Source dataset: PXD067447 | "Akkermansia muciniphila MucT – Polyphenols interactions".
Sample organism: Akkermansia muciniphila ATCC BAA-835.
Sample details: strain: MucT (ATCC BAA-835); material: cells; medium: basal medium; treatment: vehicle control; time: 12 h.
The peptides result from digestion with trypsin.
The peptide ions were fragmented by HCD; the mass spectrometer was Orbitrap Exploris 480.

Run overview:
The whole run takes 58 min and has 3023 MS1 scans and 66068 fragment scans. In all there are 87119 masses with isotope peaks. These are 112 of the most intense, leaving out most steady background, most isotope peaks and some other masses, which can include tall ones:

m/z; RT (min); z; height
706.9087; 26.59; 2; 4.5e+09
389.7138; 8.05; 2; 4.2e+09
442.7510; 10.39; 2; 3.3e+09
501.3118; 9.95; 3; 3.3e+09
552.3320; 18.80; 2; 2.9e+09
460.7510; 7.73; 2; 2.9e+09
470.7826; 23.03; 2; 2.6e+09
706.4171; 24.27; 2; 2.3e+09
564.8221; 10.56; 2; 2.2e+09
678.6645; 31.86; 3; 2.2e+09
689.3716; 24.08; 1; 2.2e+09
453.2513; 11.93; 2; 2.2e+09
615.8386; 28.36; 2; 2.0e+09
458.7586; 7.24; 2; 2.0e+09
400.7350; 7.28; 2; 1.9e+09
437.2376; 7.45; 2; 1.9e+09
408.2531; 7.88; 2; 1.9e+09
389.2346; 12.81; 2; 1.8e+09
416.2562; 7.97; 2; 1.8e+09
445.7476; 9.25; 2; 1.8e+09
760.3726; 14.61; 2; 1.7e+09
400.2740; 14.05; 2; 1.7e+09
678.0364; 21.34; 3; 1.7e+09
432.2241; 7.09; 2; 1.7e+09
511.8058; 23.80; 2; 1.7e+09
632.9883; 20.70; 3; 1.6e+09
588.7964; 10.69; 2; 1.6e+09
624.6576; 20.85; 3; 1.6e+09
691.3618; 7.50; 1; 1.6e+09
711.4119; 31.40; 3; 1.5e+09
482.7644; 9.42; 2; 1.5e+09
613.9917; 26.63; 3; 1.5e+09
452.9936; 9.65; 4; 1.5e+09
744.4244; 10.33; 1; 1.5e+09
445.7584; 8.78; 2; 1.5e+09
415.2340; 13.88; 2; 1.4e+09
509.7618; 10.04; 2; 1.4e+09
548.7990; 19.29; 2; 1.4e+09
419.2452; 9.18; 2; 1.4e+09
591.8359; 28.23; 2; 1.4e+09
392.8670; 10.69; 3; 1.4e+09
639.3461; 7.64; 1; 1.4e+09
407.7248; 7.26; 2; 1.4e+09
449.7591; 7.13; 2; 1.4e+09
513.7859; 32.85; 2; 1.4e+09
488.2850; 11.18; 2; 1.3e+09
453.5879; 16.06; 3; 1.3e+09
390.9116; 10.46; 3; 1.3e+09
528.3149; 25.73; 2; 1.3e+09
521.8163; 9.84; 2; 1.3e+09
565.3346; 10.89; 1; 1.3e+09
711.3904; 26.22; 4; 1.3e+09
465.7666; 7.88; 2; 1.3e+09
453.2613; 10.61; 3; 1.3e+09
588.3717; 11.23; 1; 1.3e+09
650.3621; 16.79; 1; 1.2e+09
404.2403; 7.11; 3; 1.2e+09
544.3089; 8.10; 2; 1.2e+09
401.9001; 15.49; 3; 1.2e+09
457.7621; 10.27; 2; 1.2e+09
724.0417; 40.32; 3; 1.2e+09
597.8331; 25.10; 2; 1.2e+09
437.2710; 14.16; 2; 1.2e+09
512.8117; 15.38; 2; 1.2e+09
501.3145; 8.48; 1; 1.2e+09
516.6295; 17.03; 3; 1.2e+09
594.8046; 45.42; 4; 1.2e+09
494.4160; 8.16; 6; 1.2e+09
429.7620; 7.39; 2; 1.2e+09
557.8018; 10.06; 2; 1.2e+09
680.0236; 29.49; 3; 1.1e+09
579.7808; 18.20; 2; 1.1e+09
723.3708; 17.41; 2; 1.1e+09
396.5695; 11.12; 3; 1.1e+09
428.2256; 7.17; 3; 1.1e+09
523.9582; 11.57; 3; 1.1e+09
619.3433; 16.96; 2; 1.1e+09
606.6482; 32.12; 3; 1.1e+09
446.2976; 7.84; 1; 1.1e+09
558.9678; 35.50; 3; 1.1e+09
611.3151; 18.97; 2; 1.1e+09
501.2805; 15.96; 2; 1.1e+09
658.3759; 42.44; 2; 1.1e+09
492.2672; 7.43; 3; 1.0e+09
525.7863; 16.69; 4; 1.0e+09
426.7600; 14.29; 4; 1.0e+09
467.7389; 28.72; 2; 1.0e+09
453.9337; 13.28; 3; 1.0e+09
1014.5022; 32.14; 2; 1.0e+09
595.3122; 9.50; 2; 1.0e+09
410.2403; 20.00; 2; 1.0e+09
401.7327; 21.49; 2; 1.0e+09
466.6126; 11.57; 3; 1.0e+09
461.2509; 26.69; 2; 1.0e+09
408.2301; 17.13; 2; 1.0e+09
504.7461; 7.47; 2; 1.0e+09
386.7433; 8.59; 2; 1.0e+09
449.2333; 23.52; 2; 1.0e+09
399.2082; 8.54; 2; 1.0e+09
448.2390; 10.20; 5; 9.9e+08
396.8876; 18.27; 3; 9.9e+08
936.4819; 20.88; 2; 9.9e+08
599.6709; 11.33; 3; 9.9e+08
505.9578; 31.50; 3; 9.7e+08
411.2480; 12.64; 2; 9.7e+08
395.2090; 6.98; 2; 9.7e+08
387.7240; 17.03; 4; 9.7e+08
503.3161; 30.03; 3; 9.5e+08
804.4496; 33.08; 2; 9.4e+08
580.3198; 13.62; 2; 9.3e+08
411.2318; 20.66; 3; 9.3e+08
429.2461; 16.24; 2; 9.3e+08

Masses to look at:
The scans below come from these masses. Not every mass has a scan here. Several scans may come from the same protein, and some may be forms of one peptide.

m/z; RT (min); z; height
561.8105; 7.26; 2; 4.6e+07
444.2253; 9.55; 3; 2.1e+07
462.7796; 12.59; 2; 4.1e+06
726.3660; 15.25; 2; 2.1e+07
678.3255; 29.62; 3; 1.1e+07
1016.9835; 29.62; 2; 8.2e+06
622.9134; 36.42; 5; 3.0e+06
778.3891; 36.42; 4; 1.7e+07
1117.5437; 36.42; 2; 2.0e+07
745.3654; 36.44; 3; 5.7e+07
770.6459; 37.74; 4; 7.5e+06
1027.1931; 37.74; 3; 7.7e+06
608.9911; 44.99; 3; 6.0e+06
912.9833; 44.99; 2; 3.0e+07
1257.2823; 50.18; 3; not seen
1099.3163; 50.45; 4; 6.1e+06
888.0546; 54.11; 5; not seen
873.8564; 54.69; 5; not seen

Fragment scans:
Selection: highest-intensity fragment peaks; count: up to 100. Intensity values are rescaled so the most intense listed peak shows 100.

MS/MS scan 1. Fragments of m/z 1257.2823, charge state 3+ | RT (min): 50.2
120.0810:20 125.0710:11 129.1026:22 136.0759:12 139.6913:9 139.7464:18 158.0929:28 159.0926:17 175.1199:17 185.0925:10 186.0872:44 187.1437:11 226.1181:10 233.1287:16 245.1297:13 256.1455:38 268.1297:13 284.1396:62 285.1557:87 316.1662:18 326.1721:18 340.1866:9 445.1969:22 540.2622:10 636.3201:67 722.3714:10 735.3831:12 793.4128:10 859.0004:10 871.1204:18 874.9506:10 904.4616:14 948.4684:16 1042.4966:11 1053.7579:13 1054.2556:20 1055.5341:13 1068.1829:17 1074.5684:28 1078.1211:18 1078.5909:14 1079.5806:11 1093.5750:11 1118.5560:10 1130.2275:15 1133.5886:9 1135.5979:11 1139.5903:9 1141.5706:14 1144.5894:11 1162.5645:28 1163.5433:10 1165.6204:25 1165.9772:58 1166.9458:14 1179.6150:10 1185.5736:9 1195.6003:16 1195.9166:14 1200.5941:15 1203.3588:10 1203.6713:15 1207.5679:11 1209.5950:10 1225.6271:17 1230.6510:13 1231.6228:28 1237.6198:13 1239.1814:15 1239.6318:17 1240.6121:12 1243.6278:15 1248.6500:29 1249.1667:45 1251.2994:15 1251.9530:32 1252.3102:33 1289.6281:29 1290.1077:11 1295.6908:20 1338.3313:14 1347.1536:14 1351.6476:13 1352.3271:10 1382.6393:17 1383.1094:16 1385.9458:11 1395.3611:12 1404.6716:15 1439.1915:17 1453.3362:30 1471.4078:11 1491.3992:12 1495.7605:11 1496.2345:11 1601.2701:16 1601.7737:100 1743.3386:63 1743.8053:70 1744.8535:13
Assignment: NAVPWPDILADYSLMSTPGKGWSAAWQ(deam)SYSGEKR
Confidence: medium
Ions assigned: 136.0759 -> immonium Y | 158.0929 -> a2 | 159.0926 -> immonium W | 175.1199 -> y1 | 186.0872 -> b2 | 268.1297 -> b3-NH3 | 285.1557 -> b3 | 326.1721 -> int. PDI | 948.4684 -> y17++ | 1042.4966 -> y19++ | 1162.5645 -> y31+++ | 1200.5941 -> b22++ | 1289.6281 -> y23++ | 1382.6393 -> y25++ | 1439.1915 -> y26++ | 1601.7737 -> y29++ | 1743.3386 -> y31++

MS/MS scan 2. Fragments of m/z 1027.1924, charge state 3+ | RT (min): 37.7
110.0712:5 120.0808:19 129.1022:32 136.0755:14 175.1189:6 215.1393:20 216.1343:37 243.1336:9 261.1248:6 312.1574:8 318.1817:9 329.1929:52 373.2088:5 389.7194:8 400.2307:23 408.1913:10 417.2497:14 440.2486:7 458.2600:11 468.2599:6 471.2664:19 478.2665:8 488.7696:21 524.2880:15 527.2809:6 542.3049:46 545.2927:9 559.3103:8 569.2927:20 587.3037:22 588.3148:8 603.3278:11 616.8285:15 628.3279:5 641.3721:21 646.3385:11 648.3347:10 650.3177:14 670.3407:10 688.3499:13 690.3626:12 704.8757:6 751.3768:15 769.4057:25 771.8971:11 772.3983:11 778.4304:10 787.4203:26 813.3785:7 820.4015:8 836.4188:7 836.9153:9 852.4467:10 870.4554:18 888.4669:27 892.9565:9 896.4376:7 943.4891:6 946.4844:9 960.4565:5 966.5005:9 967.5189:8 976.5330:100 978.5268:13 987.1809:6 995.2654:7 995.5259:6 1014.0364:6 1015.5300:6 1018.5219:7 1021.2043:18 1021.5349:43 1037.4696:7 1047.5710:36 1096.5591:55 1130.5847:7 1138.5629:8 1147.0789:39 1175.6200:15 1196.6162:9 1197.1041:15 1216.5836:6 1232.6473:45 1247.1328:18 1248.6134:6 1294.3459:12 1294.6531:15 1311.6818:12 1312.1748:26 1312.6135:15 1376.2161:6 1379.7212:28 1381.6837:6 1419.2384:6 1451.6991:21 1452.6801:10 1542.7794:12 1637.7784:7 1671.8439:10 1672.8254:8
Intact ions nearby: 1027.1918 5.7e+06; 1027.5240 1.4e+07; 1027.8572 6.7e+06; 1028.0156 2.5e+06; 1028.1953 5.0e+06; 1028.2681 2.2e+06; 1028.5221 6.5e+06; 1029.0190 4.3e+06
Assignment: EISKETVTPYFIEYFGQAPTHVAAAPGR
Confidence: high
Ions assigned: 110.0712 -> immonium H | 120.0808 -> immonium F | 136.0755 -> immonium Y | 175.1189 -> y1 | 215.1393 -> a2 | 216.1343 -> int. SK | 243.1336 -> b2 | 261.1248 -> int. PY | 312.1574 -> b3-H2O | 329.1929 -> y3 | 389.7194 -> y8++ | 400.2307 -> y4 | 408.1913 -> int. PYF | 440.2486 -> y9++ | 458.2600 -> b4 | 471.2664 -> y5 | 488.7696 -> y10++ | 524.2880 -> y11++ | 542.3049 -> y6 | 559.3103 -> a5 | 569.2927 -> b5-H2O | 587.3037 -> b5 | 588.3148 -> y12++ | 616.8285 -> y13++ | 641.3721 -> y7 | 648.3347 -> b11++ | 650.3177 -> int. PYFIE | 670.3407 -> b6-H2O | 688.3499 -> b6 | 690.3626 -> y14++ | 704.8757 -> b12++ | 771.8971 -> y15++ | 772.3983 -> y15++ 13C | 778.4304 -> y8 | 787.4203 -> b7 | 813.3785 -> int. PYFIEY | 836.4188 -> y16++ | 836.9153 -> y16++ 13C | 870.4554 -> b8-H2O | 888.4669 -> b8 | 892.9565 -> y17++ | 946.4844 -> y26+++ | 966.5005 -> y18++ | 967.5189 -> b9-H2O | 976.5330 -> y10 | 1047.5710 -> y11 | 1096.5591 -> y20++ | 1130.5847 -> b10-H2O | 1138.5629 -> y21-NH3++ | 1147.0789 -> y21++ | 1175.6200 -> y12 | 1196.6162 -> y22++ | 1232.6473 -> y13 | 1247.1328 -> y23++ | 1379.7212 -> y14 | 1542.7794 -> y15 | 1671.8439 -> y16

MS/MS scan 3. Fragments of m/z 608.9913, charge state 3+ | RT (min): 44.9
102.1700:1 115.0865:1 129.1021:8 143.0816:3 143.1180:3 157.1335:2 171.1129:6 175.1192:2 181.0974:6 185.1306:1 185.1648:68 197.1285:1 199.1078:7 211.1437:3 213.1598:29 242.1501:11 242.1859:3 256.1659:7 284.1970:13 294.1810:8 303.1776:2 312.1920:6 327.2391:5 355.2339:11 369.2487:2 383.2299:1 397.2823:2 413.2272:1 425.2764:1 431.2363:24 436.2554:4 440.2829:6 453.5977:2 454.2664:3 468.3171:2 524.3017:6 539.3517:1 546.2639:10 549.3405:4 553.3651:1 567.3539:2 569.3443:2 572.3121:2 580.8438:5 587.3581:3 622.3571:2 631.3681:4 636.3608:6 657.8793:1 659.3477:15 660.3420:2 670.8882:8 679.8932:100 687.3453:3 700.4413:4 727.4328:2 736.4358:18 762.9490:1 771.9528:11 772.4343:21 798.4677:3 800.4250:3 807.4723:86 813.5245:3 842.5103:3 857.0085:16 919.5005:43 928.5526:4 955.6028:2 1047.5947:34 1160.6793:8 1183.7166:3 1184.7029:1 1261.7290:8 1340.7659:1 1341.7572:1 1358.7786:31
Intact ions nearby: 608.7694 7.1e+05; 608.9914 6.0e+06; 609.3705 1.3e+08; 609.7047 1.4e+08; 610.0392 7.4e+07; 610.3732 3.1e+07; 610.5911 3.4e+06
Assignment: GIEIGPVDMLIDSNVPR
Confidence: fairly high
Ions assigned: 143.1180 -> a2 | 171.1129 -> b2 | 175.1192 -> y1 | 572.3121 -> y5 | 687.3453 -> y6 | 800.4250 -> y7
Likely co-fragmented peptide: IVAALPTIKFLLDQGAR, charge 3, m/z 609.37; its peaks: 213.1598 -> b2 | 284.1970 -> b3 | 303.1776 -> y3 | 355.2339 -> b4 | 431.2363 -> y4 | 468.3171 -> b5 | 546.2639 -> y5 | 659.3477 -> y6 | 772.4343 -> y7 | 919.5005 -> y8 | 1047.5947 -> y9 | 1160.6793 -> y10 | 1261.7290 -> y11 | 1358.7786 -> y12

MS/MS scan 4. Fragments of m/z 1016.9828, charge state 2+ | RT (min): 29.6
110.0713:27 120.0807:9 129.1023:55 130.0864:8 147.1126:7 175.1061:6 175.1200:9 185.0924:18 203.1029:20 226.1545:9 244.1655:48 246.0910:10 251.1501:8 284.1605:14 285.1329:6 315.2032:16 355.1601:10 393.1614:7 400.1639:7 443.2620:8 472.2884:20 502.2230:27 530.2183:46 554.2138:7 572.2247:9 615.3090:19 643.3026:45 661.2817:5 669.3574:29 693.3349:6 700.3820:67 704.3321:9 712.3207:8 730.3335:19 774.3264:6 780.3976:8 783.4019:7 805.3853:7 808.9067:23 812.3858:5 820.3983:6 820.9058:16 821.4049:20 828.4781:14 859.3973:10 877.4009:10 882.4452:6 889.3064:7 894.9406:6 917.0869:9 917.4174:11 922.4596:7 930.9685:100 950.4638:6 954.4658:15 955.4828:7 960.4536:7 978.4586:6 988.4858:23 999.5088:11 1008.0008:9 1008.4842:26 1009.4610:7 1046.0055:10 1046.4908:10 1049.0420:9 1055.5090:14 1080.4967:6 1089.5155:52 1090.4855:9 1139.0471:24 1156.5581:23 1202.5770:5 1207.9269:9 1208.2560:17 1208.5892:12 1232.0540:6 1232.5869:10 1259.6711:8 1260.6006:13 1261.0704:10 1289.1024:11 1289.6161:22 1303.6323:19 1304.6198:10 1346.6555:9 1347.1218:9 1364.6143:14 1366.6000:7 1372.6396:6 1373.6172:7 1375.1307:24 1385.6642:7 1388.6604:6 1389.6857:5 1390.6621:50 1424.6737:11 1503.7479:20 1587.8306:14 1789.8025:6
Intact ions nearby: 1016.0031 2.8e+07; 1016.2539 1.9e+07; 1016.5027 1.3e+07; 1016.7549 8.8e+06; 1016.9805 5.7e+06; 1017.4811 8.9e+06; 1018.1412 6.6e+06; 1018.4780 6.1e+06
Assignment: MNFHLSFTTGNNPEQAPK
Confidence: high
Ions assigned: 110.0713 -> immonium H | 120.0807 -> immonium F | 129.1023 -> y1-H2O | 130.0864 -> y1-NH3 | 147.1126 -> y1 | 226.1545 -> y2-H2O | 244.1655 -> y2 | 246.0910 -> b2 | 315.2032 -> y3 | 355.1601 -> int. PEQ | 393.1614 -> b3 | 443.2620 -> y4 | 502.2230 -> a4 | 530.2183 -> b4 | 615.3090 -> a5 | 643.3026 -> b5 | 669.3574 -> y6 | 712.3207 -> b6-H2O | 730.3335 -> b6 | 783.4019 -> y7 | 812.3858 -> y15-NH3++ | 820.9058 -> y15++ | 821.4049 -> y15++ 13C | 859.3973 -> b7-H2O | 877.4009 -> b7 | 954.4658 -> y9 | 978.4586 -> b8 | 1055.5090 -> y10 | 1156.5581 -> y11 | 1303.6323 -> y12 | 1364.6143 -> b12 | 1372.6396 -> y13-H2O | 1390.6621 -> y13 | 1503.7479 -> y14 | 1789.8025 -> b16
Likely co-fragmented peptide: TTVGDGGGEVSDDPFGGGGESSSGLKPMPSIR, charge 3, m/z 1017.47; its peaks: 175.1200 -> y1 | 203.1029 -> b2 | 472.2884 -> y4 | 700.3820 -> y6 | 774.3264 -> b9 | 828.4781 -> y7 | 1259.6711 -> y12

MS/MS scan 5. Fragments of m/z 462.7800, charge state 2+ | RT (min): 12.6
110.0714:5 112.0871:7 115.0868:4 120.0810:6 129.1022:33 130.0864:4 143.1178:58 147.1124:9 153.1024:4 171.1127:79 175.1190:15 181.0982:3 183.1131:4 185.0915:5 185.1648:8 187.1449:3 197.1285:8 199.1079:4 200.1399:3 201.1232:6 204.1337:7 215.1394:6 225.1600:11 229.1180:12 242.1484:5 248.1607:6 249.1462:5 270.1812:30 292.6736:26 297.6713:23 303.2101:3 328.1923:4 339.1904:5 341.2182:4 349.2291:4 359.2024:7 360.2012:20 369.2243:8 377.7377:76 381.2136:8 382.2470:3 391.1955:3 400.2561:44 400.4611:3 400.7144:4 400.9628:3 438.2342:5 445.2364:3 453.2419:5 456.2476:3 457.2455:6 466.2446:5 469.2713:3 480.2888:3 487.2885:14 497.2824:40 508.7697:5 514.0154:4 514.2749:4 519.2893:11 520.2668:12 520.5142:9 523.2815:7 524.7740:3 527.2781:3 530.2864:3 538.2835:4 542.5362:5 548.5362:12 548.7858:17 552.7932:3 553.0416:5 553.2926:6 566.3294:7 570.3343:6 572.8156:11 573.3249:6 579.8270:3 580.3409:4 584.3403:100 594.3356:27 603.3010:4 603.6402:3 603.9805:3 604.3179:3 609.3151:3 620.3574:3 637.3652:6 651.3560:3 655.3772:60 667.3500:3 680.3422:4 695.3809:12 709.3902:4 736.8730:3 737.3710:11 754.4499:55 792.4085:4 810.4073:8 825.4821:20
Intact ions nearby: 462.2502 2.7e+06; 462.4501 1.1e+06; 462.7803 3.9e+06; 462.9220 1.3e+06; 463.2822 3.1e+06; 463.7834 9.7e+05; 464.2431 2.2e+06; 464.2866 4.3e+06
Assignment: VAVAPSPVGK
Confidence: high
Ions assigned: 129.1022 -> y1-H2O | 130.0864 -> y1-NH3 | 143.1178 -> a2 | 147.1124 -> y1 | 153.1024 -> b2-H2O | 171.1127 -> b2 | 185.0915 -> int. PS | 197.1285 -> int. PV | 204.1337 -> y2 | 242.1484 -> int. AVA | 270.1812 -> b3 | 292.6736 -> y6++ | 328.1923 -> y7++ | 341.2182 -> b4 | 381.2136 -> int. PSPV | 382.2470 -> y4-H2O | 400.2561 -> y4 | 438.2342 -> int. PSPVG | 487.2885 -> y5 | 566.3294 -> y6-H2O | 584.3403 -> y6 | 637.3652 -> y7-H2O | 655.3772 -> y7 | 754.4499 -> y8 | 825.4821 -> y9

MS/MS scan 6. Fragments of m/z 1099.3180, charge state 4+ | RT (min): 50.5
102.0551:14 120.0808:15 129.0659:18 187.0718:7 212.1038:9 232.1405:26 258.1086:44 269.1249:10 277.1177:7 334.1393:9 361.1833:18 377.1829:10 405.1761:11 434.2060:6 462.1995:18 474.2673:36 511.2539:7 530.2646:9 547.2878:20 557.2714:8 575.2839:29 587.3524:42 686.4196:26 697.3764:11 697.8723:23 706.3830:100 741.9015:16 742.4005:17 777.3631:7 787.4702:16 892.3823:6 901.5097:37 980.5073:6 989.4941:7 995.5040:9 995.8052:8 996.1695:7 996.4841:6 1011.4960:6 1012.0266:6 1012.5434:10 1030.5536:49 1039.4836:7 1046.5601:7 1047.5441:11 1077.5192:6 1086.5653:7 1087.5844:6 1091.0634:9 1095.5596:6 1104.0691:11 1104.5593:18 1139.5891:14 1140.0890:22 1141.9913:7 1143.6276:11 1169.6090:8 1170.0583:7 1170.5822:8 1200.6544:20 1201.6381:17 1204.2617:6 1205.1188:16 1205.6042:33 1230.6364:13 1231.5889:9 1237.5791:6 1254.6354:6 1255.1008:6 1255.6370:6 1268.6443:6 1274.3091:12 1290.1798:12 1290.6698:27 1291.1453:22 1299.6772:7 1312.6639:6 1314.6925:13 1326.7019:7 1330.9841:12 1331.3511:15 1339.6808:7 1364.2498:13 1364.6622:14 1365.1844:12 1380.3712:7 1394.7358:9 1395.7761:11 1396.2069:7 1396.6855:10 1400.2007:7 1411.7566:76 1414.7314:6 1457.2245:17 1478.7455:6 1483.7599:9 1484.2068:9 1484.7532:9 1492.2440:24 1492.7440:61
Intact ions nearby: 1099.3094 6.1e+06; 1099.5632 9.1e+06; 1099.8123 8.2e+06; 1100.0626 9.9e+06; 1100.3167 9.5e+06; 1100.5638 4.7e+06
Assignment: none found

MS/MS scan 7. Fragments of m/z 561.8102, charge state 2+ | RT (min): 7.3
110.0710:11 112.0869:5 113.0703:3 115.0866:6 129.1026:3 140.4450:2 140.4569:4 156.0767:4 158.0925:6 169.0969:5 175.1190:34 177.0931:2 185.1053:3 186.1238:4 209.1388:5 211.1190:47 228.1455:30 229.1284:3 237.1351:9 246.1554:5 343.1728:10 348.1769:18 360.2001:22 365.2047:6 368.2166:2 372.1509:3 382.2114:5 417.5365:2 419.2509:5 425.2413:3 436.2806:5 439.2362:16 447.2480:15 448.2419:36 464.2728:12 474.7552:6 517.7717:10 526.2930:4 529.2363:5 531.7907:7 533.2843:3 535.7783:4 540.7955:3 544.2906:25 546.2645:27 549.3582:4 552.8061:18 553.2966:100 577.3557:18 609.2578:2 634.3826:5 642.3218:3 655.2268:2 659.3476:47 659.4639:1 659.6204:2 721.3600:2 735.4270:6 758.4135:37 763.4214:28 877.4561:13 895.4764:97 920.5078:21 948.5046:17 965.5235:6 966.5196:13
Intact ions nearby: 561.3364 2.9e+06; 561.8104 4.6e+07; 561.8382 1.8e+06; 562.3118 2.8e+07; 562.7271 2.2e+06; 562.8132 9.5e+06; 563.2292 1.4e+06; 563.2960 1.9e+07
Assignment: ARHVIGENAR
Confidence: high
Ions assigned: 110.0710 -> immonium H | 112.0869 -> immonium R-NH3 | 158.0925 -> y1-NH3 | 175.1190 -> y1 | 209.1388 -> int. HV-CO | 211.1190 -> b2-NH3 | 228.1455 -> b2 | 229.1284 -> y2-NH3 | 237.1351 -> int. HV | 246.1554 -> y2 | 343.1728 -> y3-NH3 | 348.1769 -> b3-NH3 | 360.2001 -> y3 | 365.2047 -> b3 | 372.1509 -> int. GENA | 382.2114 -> b7++ | 436.2806 -> a4 | 439.2362 -> b8++ | 447.2480 -> b4-NH3 | 448.2419 -> y8++ | 464.2728 -> b4 | 474.7552 -> b9++ | 517.7717 -> y9-NH3++ | 526.2930 -> y9++ | 529.2363 -> y5-NH3 | 546.2645 -> y5 | 549.3582 -> a5 | 552.8061 -> p-H2O++ | 553.2966 -> p-NH3++ | 577.3557 -> b5 | 634.3826 -> b6 | 642.3218 -> y6-NH3 | 659.3476 -> y6 | 735.4270 -> a7 | 758.4135 -> y7 | 763.4214 -> b7 | 877.4561 -> b8 | 895.4764 -> y8 | 920.5078 -> a9 | 948.5046 -> b9

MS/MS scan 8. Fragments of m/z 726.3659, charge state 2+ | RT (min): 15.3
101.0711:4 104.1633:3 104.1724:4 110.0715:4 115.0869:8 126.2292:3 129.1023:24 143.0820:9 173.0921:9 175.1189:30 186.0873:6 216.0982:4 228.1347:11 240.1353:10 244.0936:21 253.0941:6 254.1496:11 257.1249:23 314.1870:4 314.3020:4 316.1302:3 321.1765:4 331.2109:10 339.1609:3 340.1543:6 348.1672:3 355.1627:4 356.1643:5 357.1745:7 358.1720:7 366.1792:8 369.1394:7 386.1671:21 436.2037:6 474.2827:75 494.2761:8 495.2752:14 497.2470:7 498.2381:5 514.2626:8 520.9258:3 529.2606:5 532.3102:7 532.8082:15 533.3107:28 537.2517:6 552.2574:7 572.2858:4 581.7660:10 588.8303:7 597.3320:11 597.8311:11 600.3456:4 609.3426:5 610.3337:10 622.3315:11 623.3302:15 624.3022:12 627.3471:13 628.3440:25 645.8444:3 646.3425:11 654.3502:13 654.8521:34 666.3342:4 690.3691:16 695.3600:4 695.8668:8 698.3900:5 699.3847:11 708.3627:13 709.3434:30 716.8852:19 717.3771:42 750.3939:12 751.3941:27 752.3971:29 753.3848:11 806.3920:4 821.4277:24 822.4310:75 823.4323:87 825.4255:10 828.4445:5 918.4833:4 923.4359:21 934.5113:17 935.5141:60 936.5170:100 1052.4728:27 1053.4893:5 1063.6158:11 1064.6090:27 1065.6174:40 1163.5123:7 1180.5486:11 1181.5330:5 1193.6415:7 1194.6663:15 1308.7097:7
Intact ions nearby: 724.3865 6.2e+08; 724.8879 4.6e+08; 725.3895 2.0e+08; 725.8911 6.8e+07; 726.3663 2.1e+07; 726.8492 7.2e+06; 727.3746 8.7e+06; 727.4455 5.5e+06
Assignment: no peptide assigned

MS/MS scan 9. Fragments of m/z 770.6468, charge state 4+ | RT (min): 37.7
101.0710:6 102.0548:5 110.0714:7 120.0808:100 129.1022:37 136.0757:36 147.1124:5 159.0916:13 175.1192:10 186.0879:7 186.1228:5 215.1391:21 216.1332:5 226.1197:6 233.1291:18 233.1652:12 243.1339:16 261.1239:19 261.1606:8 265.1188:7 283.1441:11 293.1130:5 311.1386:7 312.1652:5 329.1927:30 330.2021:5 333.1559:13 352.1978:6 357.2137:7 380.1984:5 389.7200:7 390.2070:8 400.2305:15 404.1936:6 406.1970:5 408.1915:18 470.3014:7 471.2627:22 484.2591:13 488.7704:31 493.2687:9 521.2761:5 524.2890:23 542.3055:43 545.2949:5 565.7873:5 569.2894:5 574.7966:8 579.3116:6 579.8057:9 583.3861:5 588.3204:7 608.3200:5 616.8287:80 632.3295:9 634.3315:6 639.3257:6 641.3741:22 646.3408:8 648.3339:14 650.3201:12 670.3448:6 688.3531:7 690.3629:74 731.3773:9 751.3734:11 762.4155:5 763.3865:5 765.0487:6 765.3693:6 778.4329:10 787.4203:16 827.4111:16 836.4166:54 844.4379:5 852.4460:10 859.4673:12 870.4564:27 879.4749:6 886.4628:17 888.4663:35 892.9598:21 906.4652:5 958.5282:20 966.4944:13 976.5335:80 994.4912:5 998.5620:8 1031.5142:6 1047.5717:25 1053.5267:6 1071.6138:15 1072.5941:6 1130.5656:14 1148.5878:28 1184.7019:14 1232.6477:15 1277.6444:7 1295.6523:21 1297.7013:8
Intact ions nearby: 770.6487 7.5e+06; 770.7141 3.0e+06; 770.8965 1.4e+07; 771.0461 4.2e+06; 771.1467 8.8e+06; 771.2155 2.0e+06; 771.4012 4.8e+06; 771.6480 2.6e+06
The same neutral mass as scan 2, in a different charge state and at about the same time. The peaks in common include scan 2's y11++, y12++, y13, y13++, y14++, y16++, y17++ and y18++.
Assignment: EISKETVTPYFIEYFGQAPTHVAAAPGR
Confidence: high
Ions assigned: 101.0710 -> immonium Q | 102.0548 -> a1 | 110.0714 -> immonium H | 120.0808 -> immonium F | 136.0757 -> immonium Y | 175.1192 -> y1 | 186.0879 -> int. GQ | 215.1391 -> a2 | 216.1332 -> int. SK | 226.1197 -> int. APG | 233.1291 -> int. PY-CO | 233.1652 -> int. FI-CO | 243.1339 -> b2 | 261.1239 -> int. PY | 261.1606 -> int. FI | 265.1188 -> int. EY-CO | 283.1441 -> int. YF-CO | 293.1130 -> int. EY | 311.1386 -> int. YF | 312.1652 -> y3-NH3 | 329.1927 -> y3 | 333.1559 -> int. FGQ | 389.7200 -> y8++ | 400.2305 -> y4 | 404.1936 -> int. FGQA | 406.1970 -> int. IEY | 408.1915 -> int. PYF | 484.2591 -> b9-H2O++ | 488.7704 -> y10++ | 493.2687 -> b9++ | 521.2761 -> int. PYFI | 524.2890 -> y11++ | 542.3055 -> y6 | 565.7873 -> b10-H2O++ | 569.2894 -> b5-H2O | 574.7966 -> b10++ | 579.3116 -> y12-H2O++ | 579.8057 -> y12-NH3++ | 588.3204 -> y12++ | 608.3200 -> y13-NH3++ | 616.8287 -> y13++ | 639.3257 -> b11-H2O++ | 641.3741 -> y7 | 648.3339 -> b11++ | 650.3201 -> int. PYFIE | 670.3448 -> b6-H2O | 688.3531 -> b6 | 690.3629 -> y14++ | 763.3865 -> y15-NH3++ | 765.0487 -> y21+++ | 778.4329 -> y8 | 787.4203 -> b7 | 827.4111 -> y16-H2O++ | 836.4166 -> y16++ | 870.4564 -> b8-H2O | 879.4749 -> y9 | 888.4663 -> b8 | 892.9598 -> y17++ | 958.5282 -> y10-H2O | 966.4944 -> y18++ | 976.5335 -> y10 | 1047.5717 -> y11 | 1130.5656 -> b10-H2O | 1148.5878 -> b10 | 1232.6477 -> y13 | 1277.6444 -> b11-H2O | 1295.6523 -> b11

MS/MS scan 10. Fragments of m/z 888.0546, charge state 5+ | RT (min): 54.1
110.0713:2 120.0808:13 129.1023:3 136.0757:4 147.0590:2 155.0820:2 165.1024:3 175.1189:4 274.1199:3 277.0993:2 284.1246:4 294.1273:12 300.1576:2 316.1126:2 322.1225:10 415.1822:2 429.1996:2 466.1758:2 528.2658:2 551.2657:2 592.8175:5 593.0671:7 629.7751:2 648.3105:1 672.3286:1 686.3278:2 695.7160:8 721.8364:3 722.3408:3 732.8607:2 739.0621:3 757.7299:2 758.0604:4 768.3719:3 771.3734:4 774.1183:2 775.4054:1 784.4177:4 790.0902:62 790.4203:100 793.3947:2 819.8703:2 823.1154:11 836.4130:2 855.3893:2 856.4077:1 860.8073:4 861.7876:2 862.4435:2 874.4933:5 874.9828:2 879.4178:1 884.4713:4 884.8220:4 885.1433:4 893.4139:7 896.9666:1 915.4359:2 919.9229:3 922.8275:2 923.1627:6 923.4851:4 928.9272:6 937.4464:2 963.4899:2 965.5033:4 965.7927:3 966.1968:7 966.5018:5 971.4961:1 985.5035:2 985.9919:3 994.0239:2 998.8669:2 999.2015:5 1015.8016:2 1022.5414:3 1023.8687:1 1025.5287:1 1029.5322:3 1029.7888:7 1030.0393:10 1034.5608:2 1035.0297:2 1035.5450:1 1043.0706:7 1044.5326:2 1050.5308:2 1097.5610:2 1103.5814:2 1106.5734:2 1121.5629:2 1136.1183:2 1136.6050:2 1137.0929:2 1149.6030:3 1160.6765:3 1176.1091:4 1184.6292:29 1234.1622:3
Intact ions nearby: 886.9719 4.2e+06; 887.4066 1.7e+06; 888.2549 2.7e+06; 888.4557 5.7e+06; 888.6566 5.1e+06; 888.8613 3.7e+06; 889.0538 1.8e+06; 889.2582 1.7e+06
Assignment: FC(pam)GSLGDQIHEIAVEDALVPGEPFWSNYVRGVLANLHRR
Confidence: low
Ions assigned: 110.0713 -> immonium H | 120.0808 -> immonium F | 136.0757 -> immonium Y | 155.0820 -> int. PG | 175.1189 -> y1 | 274.1199 -> int. WS | 284.1246 -> int. PGE | 294.1273 -> a2 | 300.1576 -> int. AVE | 316.1126 -> int. EDA | 322.1225 -> b2 | 415.1822 -> int. AVED | 429.1996 -> int. EDAL | 466.1758 -> b4 | 629.7751 -> b11++ | 686.3278 -> b12++ | 695.7160 -> y17+++ | 721.8364 -> b13++ | 722.3408 -> b13++ 13C | 757.7299 -> y19+++ | 758.0604 -> y19+++ 13C | 771.3734 -> b14++ | 790.0902 -> y20+++ | 790.4203 -> y20+++ 13C | 823.1154 -> y21+++ | 860.8073 -> y22+++ | 884.4713 -> y23+++ | 893.4139 -> b16++ | 919.9229 -> b17-H2O++ | 922.8275 -> y24+++ | 923.1627 -> y24+++ 13C | 928.9272 -> b17++ | 998.8669 -> y26+++ | 999.2015 -> y26+++ 13C | 1022.5414 -> y27+++ | 1034.5608 -> y17-NH3++ | 1043.0706 -> y17++ | 1136.1183 -> y19++ | 1176.1091 -> y20-NH3++ | 1184.6292 -> y20++ | 1234.1622 -> y21++

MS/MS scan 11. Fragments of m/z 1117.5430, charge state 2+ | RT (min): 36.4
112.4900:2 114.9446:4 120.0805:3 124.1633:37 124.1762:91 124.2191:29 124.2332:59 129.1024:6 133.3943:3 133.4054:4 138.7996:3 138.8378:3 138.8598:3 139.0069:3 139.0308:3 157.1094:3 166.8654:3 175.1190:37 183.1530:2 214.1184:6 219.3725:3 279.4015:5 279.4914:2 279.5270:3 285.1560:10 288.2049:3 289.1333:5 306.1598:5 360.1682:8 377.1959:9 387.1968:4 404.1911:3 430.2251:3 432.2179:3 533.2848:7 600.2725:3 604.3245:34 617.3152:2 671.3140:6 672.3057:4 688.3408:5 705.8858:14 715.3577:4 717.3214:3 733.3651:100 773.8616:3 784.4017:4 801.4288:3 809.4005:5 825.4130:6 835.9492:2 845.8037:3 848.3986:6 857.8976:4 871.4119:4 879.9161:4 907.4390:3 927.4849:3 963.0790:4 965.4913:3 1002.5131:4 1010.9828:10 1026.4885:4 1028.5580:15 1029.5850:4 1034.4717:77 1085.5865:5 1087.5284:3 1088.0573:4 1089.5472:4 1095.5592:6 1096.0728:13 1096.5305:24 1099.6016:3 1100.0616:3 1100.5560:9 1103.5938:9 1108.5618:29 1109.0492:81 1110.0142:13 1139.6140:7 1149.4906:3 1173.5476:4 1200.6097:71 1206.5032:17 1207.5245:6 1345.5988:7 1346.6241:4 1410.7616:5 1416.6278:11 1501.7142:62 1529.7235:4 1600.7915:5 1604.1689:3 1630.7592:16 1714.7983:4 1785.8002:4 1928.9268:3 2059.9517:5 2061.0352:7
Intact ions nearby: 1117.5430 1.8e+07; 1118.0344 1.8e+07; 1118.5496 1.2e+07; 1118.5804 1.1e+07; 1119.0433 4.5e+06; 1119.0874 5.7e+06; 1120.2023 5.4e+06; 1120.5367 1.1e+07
Assignment: VNAFANALARGDWDEAGVAMR
Confidence: high
Ions assigned: 120.0805 -> immonium F | 157.1094 -> y1-H2O | 175.1190 -> y1 | 214.1184 -> b2 | 285.1560 -> b3 | 289.1333 -> y2-NH3 | 306.1598 -> y2 | 360.1682 -> y3-NH3 | 377.1959 -> y3 | 404.1911 -> int. NAFA | 432.2179 -> b4 | 533.2848 -> y5 | 600.2725 -> b6-NH3 | 604.3245 -> y6 | 671.3140 -> b7-NH3 | 688.3408 -> b7 | 715.3577 -> y7-H2O | 717.3214 -> y13++ | 733.3651 -> y7 | 773.8616 -> y14++ | 784.4017 -> b8-NH3 | 801.4288 -> b8 | 809.4005 -> y15++ | 848.3986 -> y8 | 857.8976 -> y16-NH3++ | 871.4119 -> b17-NH3++ | 879.9161 -> b17++ | 1010.9828 -> y19++ | 1028.5580 -> b10 | 1034.4717 -> y9 | 1085.5865 -> b11 | 1149.4906 -> y10 | 1200.6097 -> b12 | 1206.5032 -> y11 | 1345.5988 -> y12-NH3 | 1416.6278 -> y13-NH3 | 1501.7142 -> b14 | 1529.7235 -> y14-NH3 | 1630.7592 -> b15 | 1714.7983 -> y16-NH3 | 1928.9268 -> b19 | 2059.9517 -> b20

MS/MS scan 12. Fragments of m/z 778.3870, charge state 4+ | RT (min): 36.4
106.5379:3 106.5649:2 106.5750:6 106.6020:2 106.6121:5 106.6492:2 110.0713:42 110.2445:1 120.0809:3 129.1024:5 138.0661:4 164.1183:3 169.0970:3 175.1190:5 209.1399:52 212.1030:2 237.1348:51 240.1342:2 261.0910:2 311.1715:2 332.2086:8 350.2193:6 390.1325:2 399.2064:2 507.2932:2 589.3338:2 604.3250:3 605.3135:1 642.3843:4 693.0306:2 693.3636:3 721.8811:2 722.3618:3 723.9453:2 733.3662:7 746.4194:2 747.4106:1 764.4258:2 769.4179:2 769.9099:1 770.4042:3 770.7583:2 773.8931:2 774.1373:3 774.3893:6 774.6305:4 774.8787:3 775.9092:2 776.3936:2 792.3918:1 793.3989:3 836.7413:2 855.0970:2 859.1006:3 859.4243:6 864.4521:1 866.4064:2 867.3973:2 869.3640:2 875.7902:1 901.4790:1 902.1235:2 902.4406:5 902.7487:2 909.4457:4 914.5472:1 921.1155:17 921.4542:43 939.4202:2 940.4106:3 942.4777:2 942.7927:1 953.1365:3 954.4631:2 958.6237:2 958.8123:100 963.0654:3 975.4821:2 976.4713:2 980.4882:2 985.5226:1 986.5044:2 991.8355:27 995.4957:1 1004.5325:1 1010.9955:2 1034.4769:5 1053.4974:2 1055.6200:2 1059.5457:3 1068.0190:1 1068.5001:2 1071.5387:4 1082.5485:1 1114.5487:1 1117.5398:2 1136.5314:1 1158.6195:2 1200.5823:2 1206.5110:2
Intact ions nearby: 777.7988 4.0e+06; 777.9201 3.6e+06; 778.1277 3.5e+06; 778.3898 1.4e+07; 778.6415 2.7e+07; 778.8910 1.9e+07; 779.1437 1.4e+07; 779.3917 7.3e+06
Compared with scan 11, the neutral mass is about 876.45 Da heavier. Shared peaks include scan 11's y1, y6, y7, y9, y11 and y19++.
Assignment: HVIGENARVNAFANALARGDWDEAGVAMR
Confidence: high
Ions assigned: 110.0713 -> immonium H | 120.0809 -> immonium F | 175.1190 -> y1 | 209.1399 -> a2 | 237.1348 -> b2 | 332.2086 -> b3-H2O | 350.2193 -> b3 | 604.3250 -> y6 | 693.0306 -> b20+++ | 693.3636 -> b20+++ 13C | 733.3662 -> y7 | 773.8931 -> p-H2O++++ | 774.1373 -> p-NH3++++ | 774.3893 -> b15-NH3++ | 793.3989 -> b22+++ | 859.1006 -> y24+++ | 866.4064 -> y16++ | 921.1155 -> y26+++ | 921.4542 -> y26+++ 13C | 958.8123 -> y27+++ | 975.4821 -> y18++ | 991.8355 -> y28+++ | 1010.9955 -> y19++ | 1034.4769 -> y9 | 1068.0190 -> y20++ | 1117.5398 -> y21++ | 1206.5110 -> y11

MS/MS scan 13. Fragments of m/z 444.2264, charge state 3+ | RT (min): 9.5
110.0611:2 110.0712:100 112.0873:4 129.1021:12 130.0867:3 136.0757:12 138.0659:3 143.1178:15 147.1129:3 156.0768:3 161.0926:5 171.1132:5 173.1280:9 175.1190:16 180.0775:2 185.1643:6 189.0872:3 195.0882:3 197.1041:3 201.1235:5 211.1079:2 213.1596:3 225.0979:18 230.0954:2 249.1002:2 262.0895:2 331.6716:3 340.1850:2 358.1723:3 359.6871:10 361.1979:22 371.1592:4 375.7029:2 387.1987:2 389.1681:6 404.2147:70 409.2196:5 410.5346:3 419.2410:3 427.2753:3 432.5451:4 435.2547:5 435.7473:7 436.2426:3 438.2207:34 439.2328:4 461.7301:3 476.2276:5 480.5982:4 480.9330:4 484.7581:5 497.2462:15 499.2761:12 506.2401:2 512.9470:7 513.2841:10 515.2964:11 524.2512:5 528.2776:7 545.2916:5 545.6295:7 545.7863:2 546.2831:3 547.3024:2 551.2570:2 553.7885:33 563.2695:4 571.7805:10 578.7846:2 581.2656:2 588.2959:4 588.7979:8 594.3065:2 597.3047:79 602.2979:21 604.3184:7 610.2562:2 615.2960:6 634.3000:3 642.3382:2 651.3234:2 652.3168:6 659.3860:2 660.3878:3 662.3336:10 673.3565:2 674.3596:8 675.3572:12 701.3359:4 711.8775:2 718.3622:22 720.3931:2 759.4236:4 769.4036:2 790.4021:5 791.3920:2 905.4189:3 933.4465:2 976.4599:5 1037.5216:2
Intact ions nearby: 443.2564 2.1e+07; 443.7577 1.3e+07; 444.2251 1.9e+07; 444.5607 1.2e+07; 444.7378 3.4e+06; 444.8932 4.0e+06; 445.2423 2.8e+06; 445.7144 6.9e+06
Assignment: HSLADGAYGQRR
Confidence: high
Ions assigned: 110.0712 -> immonium H | 112.0873 -> immonium R-NH3 | 136.0757 -> immonium Y | 173.1280 -> int. SL-CO | 175.1190 -> y1 | 197.1041 -> a2 | 201.1235 -> int. SL | 225.0979 -> b2 | 331.6716 -> y5-NH3++ | 340.1850 -> y5++ | 375.7029 -> y6++ | 404.2147 -> y7++ | 409.2196 -> b4 | 438.2207 -> p-H2O+++ | 461.7301 -> y8++ | 497.2462 -> y9++ | 499.2761 -> y4-NH3 | 506.2401 -> b5-H2O | 524.2512 -> b5 | 553.7885 -> y10++ | 581.2656 -> b6 | 588.2959 -> y11-H2O++ | 597.3047 -> y11++ | 634.3000 -> b7-H2O | 662.3336 -> y5-NH3 | 790.4021 -> y7-NH3 | 905.4189 -> y8-NH3 | 976.4599 -> y9-NH3

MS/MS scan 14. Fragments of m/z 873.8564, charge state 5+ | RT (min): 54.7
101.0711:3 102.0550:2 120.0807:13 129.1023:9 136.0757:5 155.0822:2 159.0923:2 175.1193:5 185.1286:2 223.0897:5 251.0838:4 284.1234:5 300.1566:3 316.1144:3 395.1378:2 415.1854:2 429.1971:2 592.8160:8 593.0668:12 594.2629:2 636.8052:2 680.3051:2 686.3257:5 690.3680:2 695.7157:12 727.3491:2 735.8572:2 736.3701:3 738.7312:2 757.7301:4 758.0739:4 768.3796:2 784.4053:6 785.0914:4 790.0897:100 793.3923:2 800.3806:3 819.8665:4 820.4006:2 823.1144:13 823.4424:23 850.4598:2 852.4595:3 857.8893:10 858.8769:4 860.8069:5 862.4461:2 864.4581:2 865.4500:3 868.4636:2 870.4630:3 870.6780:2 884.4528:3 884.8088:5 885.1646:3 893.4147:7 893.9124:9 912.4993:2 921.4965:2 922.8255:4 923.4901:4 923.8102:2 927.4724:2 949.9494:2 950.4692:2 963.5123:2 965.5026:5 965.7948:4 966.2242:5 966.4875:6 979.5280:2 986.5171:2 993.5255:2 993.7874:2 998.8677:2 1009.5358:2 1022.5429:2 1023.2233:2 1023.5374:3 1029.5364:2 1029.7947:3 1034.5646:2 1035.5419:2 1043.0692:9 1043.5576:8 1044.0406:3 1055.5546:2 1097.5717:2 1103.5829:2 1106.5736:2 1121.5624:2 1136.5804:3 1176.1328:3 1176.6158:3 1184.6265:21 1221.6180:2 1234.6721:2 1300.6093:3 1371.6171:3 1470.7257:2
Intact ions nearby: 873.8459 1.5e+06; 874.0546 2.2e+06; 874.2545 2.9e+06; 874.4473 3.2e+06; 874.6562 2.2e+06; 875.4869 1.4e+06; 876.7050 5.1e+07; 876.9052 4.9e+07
Assignment: FCGSLGDQIHEIAVEDALVPGEPFWSNYVRGVLANLHRR
Confidence: fairly high
Ions assigned: 101.0711 -> immonium Q | 102.0550 -> immonium E | 120.0807 -> immonium F | 136.0757 -> immonium Y | 155.0822 -> int. PG | 159.0923 -> immonium W | 175.1193 -> y1 | 185.1286 -> int. IA | 223.0897 -> a2 | 251.0838 -> b2 | 284.1234 -> int. PGE | 300.1566 -> int. AVE | 316.1144 -> int. EDA | 395.1378 -> b4 | 415.1854 -> int. AVED | 429.1971 -> int. EDAL | 594.2629 -> b11++ | 686.3257 -> b13++ | 695.7157 -> y17+++ | 727.3491 -> b14-NH3++ | 735.8572 -> b14++ | 738.7312 -> y18+++ | 757.7301 -> y19+++ | 790.0897 -> y20+++ | 800.3806 -> b15++ | 823.1144 -> y21+++ | 823.4424 -> y21+++ 13C | 857.8893 -> b16++ | 860.8069 -> y22+++ | 893.4147 -> b17++ | 893.9124 -> b17++ 13C | 912.4993 -> y15-NH3++ | 922.8255 -> y24+++ | 949.9494 -> b18++ | 998.8677 -> y26+++ | 1022.5429 -> y27+++ | 1034.5646 -> y17-NH3++ | 1043.0692 -> y17++ | 1176.1328 -> y20-NH3++ | 1184.6265 -> y20++ | 1300.6093 -> b12 | 1470.7257 -> b14

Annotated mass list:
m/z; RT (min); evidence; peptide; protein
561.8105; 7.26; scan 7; ARHVIGENAR; Galactokinase (B2UQR6)
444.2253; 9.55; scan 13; HSLADGAYGQRR; Galactokinase (B2UQR6)
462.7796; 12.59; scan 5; VAVAPSPVGK; Galactokinase (B2UQR6)
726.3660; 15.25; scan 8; unknown; -
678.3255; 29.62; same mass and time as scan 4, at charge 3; MNFHLSFTTGNNPEQAPK; Uncharacterized protein (B2UKR4)
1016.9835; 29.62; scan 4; MNFHLSFTTGNNPEQAPK; Uncharacterized protein (B2UKR4)
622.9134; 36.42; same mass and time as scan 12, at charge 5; HVIGENARVNAFANALARGDWDEAGVAMR; Galactokinase (B2UQR6)
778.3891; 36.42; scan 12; HVIGENARVNAFANALARGDWDEAGVAMR; Galactokinase (B2UQR6)
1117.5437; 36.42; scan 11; VNAFANALARGDWDEAGVAMR; Galactokinase (B2UQR6)
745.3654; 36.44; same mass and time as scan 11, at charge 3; VNAFANALARGDWDEAGVAMR; Galactokinase (B2UQR6)
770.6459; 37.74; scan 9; EISKETVTPYFIEYFGQAPTHVAAAPGR; Galactokinase (B2UQR6)
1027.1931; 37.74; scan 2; EISKETVTPYFIEYFGQAPTHVAAAPGR; Galactokinase (B2UQR6)
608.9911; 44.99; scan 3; GIEIGPVDMLIDSNVPR; Galactokinase (B2UQR6)
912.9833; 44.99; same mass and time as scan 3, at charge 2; GIEIGPVDMLIDSNVPR; Galactokinase (B2UQR6)
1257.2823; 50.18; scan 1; NAVPWPDILADYSLMSTPGKGWSAAWQ(deam)SYSGEKR (uncertain); Uncharacterized protein (B2UMP8), if the peptide is right
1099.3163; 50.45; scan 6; unknown; -
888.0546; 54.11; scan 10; FC(pam)GSLGDQIHEIAVEDALVPGEPFWSNYVRGVLANLHRR (only a guess); Galactokinase (B2UQR6), if the peptide is right
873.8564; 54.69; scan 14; FCGSLGDQIHEIAVEDALVPGEPFWSNYVRGVLANLHRR; Galactokinase (B2UQR6)

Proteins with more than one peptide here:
- Scans 2, 3, 5, 7, 9, 11, 12, 13 and 14: 8 peptides of Galactokinase (Amuc_0969, B2UQR6). These scans cover residues 7-34, 60-69, 72-127, 221-232 and 270-300 of its 392 residues. Scan 10 may belong here too.